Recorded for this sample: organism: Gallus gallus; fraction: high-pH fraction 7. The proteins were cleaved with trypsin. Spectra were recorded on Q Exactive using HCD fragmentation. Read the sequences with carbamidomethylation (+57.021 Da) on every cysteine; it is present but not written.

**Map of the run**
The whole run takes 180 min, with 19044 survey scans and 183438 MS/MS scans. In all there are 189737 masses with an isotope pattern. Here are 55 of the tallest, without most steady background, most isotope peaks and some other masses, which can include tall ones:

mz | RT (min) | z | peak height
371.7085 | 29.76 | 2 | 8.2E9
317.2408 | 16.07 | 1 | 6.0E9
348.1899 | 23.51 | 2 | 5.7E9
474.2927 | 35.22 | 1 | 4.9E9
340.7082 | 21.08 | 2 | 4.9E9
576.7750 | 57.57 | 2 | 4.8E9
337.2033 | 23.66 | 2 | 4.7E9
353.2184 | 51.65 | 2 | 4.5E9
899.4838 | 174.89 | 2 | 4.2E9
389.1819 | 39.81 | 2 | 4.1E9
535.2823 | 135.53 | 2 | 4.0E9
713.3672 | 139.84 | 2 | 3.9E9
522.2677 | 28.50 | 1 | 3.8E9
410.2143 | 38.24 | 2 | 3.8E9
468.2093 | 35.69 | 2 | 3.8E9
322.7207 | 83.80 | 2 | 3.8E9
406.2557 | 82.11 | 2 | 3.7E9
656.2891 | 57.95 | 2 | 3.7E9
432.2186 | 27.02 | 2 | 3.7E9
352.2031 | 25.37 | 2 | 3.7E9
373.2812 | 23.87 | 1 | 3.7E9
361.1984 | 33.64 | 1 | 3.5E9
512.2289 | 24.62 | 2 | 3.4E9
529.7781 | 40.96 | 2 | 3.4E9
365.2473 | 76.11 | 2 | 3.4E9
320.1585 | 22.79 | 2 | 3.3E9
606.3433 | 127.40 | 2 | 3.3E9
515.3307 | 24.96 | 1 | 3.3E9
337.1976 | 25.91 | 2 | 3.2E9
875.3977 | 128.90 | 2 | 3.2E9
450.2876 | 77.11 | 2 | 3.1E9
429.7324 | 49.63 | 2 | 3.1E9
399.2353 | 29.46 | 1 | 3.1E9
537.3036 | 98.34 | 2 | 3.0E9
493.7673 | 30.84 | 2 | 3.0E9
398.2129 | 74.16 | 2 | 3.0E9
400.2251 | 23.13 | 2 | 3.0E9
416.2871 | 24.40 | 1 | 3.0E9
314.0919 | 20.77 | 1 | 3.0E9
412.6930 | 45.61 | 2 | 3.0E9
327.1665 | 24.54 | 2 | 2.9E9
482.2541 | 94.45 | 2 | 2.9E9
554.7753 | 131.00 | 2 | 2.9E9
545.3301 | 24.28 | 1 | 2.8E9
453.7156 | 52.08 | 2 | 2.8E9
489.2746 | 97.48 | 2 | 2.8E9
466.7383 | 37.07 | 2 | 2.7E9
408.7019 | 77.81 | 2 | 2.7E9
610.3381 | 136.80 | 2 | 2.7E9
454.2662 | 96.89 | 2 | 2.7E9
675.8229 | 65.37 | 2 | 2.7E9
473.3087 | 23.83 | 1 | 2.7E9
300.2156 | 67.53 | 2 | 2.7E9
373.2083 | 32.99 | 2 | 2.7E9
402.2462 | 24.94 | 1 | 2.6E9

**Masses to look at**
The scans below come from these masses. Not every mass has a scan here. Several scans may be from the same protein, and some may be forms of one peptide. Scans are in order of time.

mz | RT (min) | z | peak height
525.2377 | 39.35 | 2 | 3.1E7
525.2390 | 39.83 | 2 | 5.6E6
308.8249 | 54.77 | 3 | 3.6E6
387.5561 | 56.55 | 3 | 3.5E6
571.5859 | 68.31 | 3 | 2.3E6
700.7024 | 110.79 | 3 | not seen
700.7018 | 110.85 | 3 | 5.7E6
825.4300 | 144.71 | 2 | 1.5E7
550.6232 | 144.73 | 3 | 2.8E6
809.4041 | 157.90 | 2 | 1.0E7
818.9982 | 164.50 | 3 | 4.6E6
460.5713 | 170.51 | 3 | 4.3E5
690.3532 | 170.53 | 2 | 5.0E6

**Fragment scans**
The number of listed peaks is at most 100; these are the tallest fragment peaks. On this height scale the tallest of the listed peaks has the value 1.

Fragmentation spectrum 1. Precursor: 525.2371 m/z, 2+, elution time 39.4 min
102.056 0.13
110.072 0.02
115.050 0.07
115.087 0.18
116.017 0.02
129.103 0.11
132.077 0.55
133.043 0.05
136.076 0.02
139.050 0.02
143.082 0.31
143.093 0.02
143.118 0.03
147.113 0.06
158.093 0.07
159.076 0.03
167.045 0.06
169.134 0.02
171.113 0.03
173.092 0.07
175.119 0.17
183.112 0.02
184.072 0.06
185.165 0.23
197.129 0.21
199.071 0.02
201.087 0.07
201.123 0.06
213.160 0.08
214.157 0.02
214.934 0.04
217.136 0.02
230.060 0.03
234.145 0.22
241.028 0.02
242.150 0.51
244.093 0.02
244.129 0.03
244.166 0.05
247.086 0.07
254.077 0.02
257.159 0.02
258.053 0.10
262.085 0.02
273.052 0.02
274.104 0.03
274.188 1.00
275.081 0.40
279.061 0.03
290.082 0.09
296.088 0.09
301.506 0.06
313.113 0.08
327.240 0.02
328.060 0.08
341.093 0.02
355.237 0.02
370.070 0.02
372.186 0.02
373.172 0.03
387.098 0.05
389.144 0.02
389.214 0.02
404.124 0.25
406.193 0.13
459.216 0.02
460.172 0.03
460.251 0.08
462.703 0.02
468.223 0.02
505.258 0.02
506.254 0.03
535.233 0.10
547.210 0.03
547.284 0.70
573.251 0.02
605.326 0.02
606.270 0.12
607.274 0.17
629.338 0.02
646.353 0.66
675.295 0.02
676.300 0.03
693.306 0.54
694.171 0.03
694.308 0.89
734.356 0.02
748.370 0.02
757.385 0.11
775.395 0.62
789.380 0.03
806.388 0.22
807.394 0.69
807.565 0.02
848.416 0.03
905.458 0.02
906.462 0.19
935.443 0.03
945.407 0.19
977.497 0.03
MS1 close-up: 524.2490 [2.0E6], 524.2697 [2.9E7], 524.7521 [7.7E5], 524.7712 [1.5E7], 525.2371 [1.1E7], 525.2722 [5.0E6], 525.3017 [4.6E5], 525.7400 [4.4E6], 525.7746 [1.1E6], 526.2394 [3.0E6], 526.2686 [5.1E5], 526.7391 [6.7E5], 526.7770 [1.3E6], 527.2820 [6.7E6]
Matches:
- NCEVSADVR | 0.99
Protein: Large ribosomal subunit protein mL53 (MRPL53, A0A1D5PKK3)
Peak identities: y1 175.119, y2 274.188, y3 389.214, y4 460.251, y5 547.284, y6 646.353, y7 775.395, b2 275.081, b3 404.124, y1-NH3 158.093, y2-NH3 257.159, y3-NH3 372.186, y7-H2O 757.385, y8-H2O²⁺ 459.216, b2-NH3 258.053, b3-NH3 387.098, a2 247.086, int(SAD) 274.104, int(VSAD) 373.172, imm(E) 102.056, imm(C(cam)) 133.043
Further peaks fit a co-eluting peptide: AAVISAEGDSK (2+), giving b2 143.082, y1 147.113, y2 234.145, b3 242.150, b4 355.237, y4 406.193, y5 535.233, y6 606.270, y7 693.306, y8 806.388, y9 905.458

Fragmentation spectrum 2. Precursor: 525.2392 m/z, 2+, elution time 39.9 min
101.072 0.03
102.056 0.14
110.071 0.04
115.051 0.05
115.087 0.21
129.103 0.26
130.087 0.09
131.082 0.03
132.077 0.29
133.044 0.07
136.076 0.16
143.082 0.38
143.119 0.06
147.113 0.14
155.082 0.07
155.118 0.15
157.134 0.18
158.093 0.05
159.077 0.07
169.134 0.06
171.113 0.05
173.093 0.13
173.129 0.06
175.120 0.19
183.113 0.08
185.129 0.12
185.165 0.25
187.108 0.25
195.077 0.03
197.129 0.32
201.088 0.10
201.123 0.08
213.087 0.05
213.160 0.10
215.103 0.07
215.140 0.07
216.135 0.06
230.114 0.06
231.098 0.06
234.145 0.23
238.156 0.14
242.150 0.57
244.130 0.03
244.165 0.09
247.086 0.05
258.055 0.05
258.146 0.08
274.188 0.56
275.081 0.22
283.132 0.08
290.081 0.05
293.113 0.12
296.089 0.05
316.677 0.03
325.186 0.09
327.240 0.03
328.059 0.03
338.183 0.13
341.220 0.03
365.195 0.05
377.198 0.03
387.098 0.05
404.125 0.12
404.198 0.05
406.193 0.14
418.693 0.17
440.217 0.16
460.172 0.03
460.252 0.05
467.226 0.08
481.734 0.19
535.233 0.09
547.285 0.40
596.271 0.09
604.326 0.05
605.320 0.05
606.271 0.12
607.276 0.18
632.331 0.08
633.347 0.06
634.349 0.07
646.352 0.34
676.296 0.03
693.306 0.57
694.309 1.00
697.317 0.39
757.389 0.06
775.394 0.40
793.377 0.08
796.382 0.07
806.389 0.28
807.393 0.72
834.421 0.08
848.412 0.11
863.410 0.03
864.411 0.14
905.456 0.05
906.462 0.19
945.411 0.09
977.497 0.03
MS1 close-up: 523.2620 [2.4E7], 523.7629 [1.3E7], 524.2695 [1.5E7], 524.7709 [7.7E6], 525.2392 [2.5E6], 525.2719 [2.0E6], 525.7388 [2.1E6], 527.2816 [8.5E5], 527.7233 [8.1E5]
The same precursor as scan 1. Recurring here: that scan's b2, b3, y1, y2, y4, y5, y6 and y7.
Matches:
- NCEVSADVR | 0.99
Protein: Large ribosomal subunit protein mL53 (MRPL53, A0A1D5PKK3)
Peak identities: y1 175.120, y2 274.188, y4 460.252, y5 547.285, y6 646.352, y7 775.394, b2 275.081, b3 404.125, y1-NH3 158.093, y7-H2O 757.389, b2-NH3 258.055, b3-NH3 387.098, a2 247.086, imm(E) 102.056, imm(C(cam)) 133.044
Further peaks fit a co-eluting peptide: AAVISAEGDSK (2+), giving b2 143.082, y1 147.113, y2 234.145, b3 242.150, y4 406.193, y5 535.233, y6 606.271, y7 693.306, y8 806.389, y9 905.456

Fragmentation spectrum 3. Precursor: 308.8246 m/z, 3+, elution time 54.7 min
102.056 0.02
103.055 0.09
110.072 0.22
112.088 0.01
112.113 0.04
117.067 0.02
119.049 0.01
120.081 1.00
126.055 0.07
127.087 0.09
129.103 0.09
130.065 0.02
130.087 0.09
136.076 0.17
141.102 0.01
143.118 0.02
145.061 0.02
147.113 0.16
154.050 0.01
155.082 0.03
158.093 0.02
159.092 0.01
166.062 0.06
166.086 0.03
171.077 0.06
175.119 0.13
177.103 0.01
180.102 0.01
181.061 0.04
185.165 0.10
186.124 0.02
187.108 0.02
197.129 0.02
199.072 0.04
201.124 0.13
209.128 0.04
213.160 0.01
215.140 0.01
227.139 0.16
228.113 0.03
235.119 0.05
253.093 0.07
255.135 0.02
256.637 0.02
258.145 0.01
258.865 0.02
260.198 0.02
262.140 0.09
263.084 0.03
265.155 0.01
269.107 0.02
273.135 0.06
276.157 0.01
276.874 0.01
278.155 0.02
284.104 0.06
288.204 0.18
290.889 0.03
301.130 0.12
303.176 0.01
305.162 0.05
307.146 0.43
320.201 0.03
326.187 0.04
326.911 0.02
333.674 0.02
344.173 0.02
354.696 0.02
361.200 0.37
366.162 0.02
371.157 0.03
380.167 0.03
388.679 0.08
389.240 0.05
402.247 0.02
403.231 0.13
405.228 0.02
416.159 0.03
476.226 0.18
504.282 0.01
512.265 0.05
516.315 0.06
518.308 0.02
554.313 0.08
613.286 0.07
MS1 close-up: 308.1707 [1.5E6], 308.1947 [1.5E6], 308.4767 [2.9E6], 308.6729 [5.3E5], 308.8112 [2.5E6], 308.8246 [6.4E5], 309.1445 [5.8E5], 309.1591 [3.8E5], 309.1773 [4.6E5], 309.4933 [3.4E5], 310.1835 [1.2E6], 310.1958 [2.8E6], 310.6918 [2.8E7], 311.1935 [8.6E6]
Matches: unidentified

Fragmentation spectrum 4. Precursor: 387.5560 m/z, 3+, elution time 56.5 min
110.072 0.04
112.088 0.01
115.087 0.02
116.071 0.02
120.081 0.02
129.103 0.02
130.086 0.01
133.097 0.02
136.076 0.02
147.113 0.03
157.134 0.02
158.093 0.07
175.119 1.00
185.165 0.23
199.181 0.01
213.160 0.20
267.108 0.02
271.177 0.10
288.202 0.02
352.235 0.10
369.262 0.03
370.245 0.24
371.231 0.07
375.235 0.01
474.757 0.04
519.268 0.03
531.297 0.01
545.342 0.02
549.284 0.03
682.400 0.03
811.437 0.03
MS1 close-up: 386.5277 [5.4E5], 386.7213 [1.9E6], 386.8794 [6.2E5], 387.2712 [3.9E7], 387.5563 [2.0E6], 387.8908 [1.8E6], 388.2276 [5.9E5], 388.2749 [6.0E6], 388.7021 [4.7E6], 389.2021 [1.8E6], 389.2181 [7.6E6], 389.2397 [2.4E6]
Matches:
- VLHEHGLSLR | 0.99
Protein: Solute carrier family 43 member 3 (SLC43A3, A0A8V1A0T0)
Peak identities: y1 175.119, y2 288.202, y3 375.235, y5 545.342, y6 682.400, y7 811.437, y8²⁺ 474.757, y9²⁺ 531.297, b2 213.160, y1-NH3 158.093, y2-NH3 271.177, a2 185.165, int(HE) 267.108, int(GLSL) 371.231, imm(H) 110.072, imm(R-NH3) 112.088

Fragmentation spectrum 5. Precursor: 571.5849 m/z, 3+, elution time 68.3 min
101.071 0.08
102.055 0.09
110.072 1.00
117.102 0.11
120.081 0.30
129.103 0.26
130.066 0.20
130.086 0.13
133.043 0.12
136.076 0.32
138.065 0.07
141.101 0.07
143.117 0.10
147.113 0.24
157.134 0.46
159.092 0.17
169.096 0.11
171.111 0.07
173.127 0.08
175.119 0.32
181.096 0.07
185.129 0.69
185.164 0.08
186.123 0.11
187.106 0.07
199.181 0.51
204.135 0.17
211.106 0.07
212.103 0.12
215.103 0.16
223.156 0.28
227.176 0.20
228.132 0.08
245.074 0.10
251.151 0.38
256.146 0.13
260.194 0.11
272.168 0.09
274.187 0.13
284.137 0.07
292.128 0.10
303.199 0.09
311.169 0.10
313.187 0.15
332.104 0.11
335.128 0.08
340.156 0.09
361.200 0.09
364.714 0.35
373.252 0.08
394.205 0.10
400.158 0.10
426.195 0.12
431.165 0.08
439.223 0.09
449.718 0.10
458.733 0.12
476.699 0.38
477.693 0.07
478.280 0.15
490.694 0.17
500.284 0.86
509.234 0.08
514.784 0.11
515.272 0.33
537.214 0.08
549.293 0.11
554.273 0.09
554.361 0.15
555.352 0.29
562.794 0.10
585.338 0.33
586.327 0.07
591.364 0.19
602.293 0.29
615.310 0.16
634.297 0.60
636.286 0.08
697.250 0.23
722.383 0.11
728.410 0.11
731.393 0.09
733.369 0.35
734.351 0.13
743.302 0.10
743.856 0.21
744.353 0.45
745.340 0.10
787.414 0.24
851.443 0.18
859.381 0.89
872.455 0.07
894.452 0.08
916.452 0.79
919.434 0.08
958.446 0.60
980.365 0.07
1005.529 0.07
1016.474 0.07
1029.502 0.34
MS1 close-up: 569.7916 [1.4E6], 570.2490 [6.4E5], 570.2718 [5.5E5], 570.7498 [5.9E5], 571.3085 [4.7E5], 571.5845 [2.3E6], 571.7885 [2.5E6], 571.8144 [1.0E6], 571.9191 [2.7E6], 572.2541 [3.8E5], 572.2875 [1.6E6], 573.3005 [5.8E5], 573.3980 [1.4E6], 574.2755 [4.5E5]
Matches:
- FDHHCPWVGNCVGK | 0.99
Protein: Palmitoyltransferase ZDHHC14 (ZDHHC14, Q8IZN3, Homo sapiens) (or a close relative)
Peak identities: y1 147.113, y2 204.135, y3 303.199, y6 634.297, y7 733.369, y8 919.434, b3 400.158, b4 537.214, b5 697.250, b7 980.365, b7²⁺ 490.694, y1-H2O 129.103, y1-NH3 130.086, y2-H2O 186.123, y2-NH3 187.106, imm(H) 110.072, imm(F) 120.081, imm(C(cam)) 133.043, imm(W) 159.092

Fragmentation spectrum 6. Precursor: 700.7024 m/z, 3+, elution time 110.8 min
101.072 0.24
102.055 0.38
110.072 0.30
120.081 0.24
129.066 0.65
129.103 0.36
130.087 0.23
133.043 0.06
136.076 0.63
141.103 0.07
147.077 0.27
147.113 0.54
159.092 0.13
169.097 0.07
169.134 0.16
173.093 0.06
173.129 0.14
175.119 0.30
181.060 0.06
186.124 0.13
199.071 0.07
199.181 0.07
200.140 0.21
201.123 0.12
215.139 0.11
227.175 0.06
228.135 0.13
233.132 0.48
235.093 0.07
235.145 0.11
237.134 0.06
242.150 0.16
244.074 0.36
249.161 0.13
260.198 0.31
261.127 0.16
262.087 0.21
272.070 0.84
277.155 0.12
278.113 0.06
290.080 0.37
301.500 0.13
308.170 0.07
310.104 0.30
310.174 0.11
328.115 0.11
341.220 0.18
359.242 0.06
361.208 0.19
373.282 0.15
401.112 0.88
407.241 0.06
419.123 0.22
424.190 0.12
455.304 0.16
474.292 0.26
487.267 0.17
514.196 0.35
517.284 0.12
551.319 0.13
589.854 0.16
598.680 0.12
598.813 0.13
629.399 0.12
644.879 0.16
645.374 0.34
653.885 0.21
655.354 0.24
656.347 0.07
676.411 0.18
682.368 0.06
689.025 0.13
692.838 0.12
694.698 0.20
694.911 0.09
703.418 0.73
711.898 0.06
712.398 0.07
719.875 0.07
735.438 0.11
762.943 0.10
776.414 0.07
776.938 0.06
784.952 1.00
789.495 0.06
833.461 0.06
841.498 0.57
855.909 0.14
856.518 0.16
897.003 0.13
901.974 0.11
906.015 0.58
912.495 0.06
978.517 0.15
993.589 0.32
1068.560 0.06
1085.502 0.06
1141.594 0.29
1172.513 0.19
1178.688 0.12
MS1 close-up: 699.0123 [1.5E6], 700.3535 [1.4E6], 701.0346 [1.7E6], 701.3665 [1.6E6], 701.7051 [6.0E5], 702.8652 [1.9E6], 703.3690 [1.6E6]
Matches:
- ECEYR(me)VQKHNIQQLLK | 0.55
- ECER(me)YVQKHNIQQLLK | 0.15
- something else | 0.30
The peaks leave doubt about the order of one residue pair.
Peak identities, taking the likeliest candidate: y1 147.113, y2 260.198, y3 373.282, y5 629.399, y7 856.518, y8 993.589, y13²⁺ 841.498, y14²⁺ 906.015, b2 290.080, b3 419.123, y1-H2O 129.103, y1-NH3 130.087, b2-H2O 272.070, b3-H2O 401.112, b13-NH3²⁺ 855.909, a1 102.055, a2 262.087, parent-H2O³⁺ 694.698, imm(Q) 101.072, imm(H) 110.072, imm(C(cam)) 133.043, imm(Y) 136.076

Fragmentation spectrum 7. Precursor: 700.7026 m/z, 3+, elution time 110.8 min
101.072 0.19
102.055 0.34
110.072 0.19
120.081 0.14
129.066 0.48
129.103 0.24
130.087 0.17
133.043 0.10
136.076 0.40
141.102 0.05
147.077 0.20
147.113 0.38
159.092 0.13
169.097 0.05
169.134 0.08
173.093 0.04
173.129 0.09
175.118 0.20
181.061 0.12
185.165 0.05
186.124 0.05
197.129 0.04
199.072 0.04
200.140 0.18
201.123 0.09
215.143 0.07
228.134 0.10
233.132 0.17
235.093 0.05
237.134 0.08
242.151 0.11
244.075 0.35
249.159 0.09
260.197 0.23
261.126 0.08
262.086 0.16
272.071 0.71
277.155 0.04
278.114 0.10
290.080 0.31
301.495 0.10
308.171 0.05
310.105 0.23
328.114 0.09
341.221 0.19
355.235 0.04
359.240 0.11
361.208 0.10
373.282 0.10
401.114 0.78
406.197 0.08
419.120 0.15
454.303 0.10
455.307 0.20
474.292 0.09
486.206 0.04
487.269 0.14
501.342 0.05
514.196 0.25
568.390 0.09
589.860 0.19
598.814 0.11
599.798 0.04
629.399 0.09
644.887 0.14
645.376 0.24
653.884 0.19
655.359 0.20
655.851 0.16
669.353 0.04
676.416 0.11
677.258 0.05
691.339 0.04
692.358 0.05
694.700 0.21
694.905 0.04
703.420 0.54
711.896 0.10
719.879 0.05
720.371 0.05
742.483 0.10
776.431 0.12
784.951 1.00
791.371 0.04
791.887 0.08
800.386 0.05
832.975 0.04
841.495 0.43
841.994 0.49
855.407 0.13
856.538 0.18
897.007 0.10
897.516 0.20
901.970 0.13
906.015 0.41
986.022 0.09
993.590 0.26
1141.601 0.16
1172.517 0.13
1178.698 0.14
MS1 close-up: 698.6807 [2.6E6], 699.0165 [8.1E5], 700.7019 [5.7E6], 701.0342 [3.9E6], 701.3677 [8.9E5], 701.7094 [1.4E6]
Matches:
- ECEYR(me)VQKHNIQQLLK | 0.40
- ECER(me)YVQKHNIQQLLK | 0.25
- ECERYVQK(me)HNIQQLLK | 0.05
- something else | 0.30
Peak identities, taking the likeliest candidate: y1 147.113, y2 260.197, y3 373.282, y4 501.342, y5 629.399, y6 742.483, y7 856.538, y8 993.590, y13²⁺ 841.495, y14²⁺ 906.015, y15²⁺ 986.022, b2 290.080, b3 419.120, b12²⁺ 800.386, y1-H2O 129.103, y1-NH3 130.087, y13-NH3²⁺ 832.975, y14-H2O²⁺ 897.007, y14-NH3²⁺ 897.516, b2-H2O 272.071, b3-H2O 401.114, b12-H2O²⁺ 791.371, b12-NH3²⁺ 791.887, b13-H2O²⁺ 855.407, a1 102.055, a2 262.086, parent-H2O³⁺ 694.700, int(QLL) 355.235, imm(Q) 101.072, imm(H) 110.072, imm(C(cam)) 133.043, imm(Y) 136.076, y13²⁺ isotope 841.994

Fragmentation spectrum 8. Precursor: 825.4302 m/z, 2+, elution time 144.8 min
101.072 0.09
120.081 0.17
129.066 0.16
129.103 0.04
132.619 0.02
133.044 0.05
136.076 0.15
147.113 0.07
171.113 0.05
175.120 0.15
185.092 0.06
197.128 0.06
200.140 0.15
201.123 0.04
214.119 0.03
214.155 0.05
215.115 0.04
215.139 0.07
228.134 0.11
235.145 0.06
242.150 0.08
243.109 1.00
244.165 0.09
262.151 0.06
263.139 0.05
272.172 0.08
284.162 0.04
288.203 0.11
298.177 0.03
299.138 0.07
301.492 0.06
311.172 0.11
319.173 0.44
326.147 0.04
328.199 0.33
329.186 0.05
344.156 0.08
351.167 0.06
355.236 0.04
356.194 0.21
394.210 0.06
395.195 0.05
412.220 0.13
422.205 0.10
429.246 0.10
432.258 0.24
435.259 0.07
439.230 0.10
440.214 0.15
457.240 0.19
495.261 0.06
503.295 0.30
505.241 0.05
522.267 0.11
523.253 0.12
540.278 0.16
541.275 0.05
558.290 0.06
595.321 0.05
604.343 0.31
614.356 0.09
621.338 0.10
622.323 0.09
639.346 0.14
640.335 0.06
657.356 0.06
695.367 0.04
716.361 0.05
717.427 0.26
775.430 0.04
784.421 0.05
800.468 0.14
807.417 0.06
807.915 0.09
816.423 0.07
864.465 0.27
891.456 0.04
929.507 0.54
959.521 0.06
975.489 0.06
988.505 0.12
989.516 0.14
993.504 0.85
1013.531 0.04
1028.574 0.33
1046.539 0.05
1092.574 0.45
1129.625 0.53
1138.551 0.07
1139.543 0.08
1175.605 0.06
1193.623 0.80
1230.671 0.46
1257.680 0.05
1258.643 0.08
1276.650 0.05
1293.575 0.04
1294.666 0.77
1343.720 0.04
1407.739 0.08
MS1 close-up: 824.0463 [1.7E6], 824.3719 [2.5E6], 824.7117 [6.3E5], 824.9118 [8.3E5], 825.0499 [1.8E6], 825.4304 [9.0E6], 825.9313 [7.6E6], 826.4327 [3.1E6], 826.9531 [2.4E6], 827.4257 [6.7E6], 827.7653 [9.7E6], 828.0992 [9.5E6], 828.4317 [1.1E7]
Matches:
- GANLTTVEM(ox)LTALGSR | 0.99
Protein: Large ribosomal subunit protein mL53 (MRPL53, A0A1D5PKK3)
Peak identities: y1 175.120, y2 262.151, y3 319.173, y4 432.258, y5 503.295, y6 604.343, y7 717.427, y8 864.465, y9 993.504, y10 1092.574, y11 1193.623, y12 1294.666, b2 129.066, b3 243.109, b4 356.194, b5 457.240, b6 558.290, b7 657.356, y8-CH4SO 800.468, y9-CH4SO 929.507, y9-H2O 975.489, y10-CH4SO 1028.574, y11-CH4SO 1129.625, y11-H2O 1175.605, y12-CH4SO 1230.671, y12-H2O 1276.650, b5-H2O 439.230, b5-NH3 440.214, b6-H2O 540.278, b7-H2O 639.346, b7-NH3 640.335, a2 101.072, a3 215.115, a4 328.199, a5 429.246, parent-H2O²⁺ 816.423, int(LG) 171.113, int(LT-H2O) 197.128, int(NL-CO) 200.140, int(TV) 201.123, int(LT) 215.139, int(NL) 228.134, int(ALG) 242.150

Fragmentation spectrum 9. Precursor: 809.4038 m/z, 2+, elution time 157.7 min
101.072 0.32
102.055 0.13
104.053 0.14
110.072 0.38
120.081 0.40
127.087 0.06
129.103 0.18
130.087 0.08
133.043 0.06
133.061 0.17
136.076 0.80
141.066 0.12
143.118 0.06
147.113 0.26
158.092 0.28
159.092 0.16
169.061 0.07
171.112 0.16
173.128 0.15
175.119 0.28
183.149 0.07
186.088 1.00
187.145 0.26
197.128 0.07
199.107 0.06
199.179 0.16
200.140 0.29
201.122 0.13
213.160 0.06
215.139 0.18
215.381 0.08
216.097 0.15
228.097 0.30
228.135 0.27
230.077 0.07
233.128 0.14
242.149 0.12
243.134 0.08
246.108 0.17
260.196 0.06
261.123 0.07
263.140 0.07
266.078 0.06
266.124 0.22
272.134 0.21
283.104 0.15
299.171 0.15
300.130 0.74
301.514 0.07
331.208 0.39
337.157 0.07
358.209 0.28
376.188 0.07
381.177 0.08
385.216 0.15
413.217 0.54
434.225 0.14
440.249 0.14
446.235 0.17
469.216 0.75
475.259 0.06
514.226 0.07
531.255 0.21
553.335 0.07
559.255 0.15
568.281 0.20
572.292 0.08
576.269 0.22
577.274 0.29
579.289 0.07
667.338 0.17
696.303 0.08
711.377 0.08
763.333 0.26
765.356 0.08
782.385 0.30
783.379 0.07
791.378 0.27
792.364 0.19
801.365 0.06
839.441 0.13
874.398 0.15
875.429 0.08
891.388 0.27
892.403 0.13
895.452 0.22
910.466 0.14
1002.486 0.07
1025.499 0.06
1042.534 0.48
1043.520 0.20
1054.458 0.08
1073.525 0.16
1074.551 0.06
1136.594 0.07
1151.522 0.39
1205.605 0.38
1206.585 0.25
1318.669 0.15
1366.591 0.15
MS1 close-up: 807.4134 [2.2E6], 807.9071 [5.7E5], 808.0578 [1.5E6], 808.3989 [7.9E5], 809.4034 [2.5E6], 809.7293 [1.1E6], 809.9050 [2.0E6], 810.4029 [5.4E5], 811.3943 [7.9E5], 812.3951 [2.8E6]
Matches:
- NANLYFLDVVHQAN | 0.99
Protein: Exocyst complex component 5 (EXOC5, A0A8V0YTI8)
Peak identities: y1 133.061, y4 469.216, y5 568.281, y7 782.385, y8 895.452, y9 1042.534, y10 1205.605, y11 1318.669, b2 186.088, b3 300.130, b4 413.217, b5 576.269, y7-NH3 765.356, y9-NH3 1025.499, b2-NH3 169.061, b3-NH3 283.104, b5-NH3 559.255, a2 158.092, a3 272.134, int(NL-CO) 200.140, int(NL) 228.135, int(HQ) 266.124, int(ANL) 299.171, int(FLD) 376.188, int(FLDV) 475.259, imm(Q) 101.072, imm(H) 110.072, imm(F) 120.081, imm(Y) 136.076

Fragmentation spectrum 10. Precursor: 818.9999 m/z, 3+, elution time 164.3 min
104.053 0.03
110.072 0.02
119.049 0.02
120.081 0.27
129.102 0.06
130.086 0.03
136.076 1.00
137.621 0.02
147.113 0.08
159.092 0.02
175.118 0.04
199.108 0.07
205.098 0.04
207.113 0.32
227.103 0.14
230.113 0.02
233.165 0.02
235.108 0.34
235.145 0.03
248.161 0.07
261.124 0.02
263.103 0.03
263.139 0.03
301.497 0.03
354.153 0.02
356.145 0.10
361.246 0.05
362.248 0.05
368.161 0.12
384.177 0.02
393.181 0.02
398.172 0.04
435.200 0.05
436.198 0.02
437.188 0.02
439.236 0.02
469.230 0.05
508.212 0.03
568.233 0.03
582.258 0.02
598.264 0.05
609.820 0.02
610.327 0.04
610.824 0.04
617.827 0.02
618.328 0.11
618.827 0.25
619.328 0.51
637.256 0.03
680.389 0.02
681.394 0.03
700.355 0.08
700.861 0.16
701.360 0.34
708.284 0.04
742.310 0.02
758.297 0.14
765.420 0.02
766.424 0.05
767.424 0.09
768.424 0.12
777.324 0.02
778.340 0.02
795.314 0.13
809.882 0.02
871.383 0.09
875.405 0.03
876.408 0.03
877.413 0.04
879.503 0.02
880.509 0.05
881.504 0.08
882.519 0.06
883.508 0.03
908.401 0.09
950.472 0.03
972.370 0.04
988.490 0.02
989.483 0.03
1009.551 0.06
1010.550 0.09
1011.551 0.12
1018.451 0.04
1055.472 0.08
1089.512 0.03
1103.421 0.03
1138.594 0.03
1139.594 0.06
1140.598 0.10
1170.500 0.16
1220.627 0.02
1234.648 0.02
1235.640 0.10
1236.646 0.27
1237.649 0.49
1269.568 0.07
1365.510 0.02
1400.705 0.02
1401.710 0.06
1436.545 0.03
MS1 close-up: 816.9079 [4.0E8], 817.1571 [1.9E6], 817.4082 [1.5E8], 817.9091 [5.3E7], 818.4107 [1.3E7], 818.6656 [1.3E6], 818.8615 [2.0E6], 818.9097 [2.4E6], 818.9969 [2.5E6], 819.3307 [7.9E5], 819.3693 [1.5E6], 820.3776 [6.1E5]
Matches:
- DDPYGHGTEMFDAFICYCQK via the M+1 peak | 0.90
Protein: Myeloid differentiation primary response protein MyD88 (MYD88, A5HNF6)
Peak identities: y1 147.113, y3 435.200, y4 598.264, y5 758.297, y6 871.383, y6²⁺ 436.198, y7 1018.451, b9 972.370, b10 1103.421, b12 1365.510, b13 1436.545, y1-H2O 129.102, y1-NH3 130.086, int(ICY) 437.188, imm(M) 104.053, imm(H) 110.072, imm(F) 120.081, imm(Y) 136.076

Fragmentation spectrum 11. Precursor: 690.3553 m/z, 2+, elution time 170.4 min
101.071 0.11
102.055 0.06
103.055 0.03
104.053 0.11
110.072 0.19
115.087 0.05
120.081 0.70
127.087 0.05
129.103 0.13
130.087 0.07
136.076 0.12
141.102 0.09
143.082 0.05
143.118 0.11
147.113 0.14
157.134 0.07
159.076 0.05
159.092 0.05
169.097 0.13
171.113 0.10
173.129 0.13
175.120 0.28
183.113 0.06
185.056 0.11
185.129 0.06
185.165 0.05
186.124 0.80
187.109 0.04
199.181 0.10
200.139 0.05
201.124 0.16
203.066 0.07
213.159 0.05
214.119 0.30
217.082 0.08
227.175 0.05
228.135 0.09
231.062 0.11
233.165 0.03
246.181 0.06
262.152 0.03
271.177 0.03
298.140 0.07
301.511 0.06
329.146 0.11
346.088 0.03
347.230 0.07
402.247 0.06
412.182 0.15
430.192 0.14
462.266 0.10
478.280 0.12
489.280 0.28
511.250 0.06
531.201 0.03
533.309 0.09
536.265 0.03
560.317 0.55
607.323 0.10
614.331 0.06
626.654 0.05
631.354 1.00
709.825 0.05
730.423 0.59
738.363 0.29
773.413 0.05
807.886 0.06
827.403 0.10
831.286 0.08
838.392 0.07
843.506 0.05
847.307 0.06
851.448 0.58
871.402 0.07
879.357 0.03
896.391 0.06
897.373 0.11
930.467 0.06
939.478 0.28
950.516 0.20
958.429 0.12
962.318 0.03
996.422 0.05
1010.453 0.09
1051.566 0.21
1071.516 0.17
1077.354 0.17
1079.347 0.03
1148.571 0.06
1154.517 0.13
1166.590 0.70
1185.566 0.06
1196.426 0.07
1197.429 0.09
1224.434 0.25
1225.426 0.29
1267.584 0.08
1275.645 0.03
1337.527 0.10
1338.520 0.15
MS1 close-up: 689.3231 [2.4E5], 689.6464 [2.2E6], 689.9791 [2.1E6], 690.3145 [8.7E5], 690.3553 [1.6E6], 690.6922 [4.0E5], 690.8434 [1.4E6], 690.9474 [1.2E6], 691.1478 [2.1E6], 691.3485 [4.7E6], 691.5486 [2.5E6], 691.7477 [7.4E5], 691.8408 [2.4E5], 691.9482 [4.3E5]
Matches:
- NVDTVLMEFGVR | 0.99
Protein: Exocyst complex component 5 (EXOC5, A0A8V0YTI8)
Peak identities: y1 175.120, y4 478.280, y5 607.323, y6 738.363, y7 851.448, y8 950.516, y9 1051.566, y10 1166.590, b2 214.119, b3 329.146, b4 430.192, y10-H2O 1148.571, b4-H2O 412.182, b5-H2O 511.250, a2 186.124, imm(E) 102.055, imm(M) 104.053, imm(F) 120.081
Further peaks fit a co-eluting peptide: DDDSNFHMDFIVAASNLR (3+), giving b2 231.062, b3 346.088, y3 402.247, y4 489.280, y5 560.317, y6 631.354, y7 730.423, y8 843.506, b10 1224.434

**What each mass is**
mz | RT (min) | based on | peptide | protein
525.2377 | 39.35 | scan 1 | NCEVSADVR | MRPL53
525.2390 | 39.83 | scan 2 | NCEVSADVR | MRPL53
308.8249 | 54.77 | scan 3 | unknown | -
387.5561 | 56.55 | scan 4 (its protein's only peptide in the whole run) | VLHEHGLSLR | SLC43A3 (rests on one peptide)
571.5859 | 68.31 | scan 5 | FDHHCPWVGNCVGK | ZDHHC14 (or a close relative)
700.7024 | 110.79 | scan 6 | ECEYR(me)VQKHNIQQLLK (uncertain) | -
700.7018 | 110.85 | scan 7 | ECEYR(me)VQKHNIQQLLK (only a guess) | -
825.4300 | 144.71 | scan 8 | GANLTTVEM(ox)LTALGSR | MRPL53
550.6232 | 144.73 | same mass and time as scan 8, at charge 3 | GANLTTVEM(ox)LTALGSR | MRPL53
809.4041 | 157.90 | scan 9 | NANLYFLDVVHQAN | EXOC5
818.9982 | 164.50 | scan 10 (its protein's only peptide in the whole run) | DDPYGHGTEMFDAFICYCQK via the M+1 peak | MYD88 (rests on one peptide)
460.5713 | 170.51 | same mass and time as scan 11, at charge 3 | NVDTVLMEFGVR | EXOC5
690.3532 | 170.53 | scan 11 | NVDTVLMEFGVR | EXOC5

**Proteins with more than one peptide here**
- Scans 1, 2 and 8: 2 peptides of Large ribosomal subunit protein mL53 (MRPL53, A0A1D5PKK3). These scans cover residues 47-55 and 77-92 of its 108 residues.
- Scans 9 and 11: 2 peptides of Exocyst complex component 5 (EXOC5, A0A8V0YTI8). These scans cover residues 476-489 and 597-608 of its 789 residues.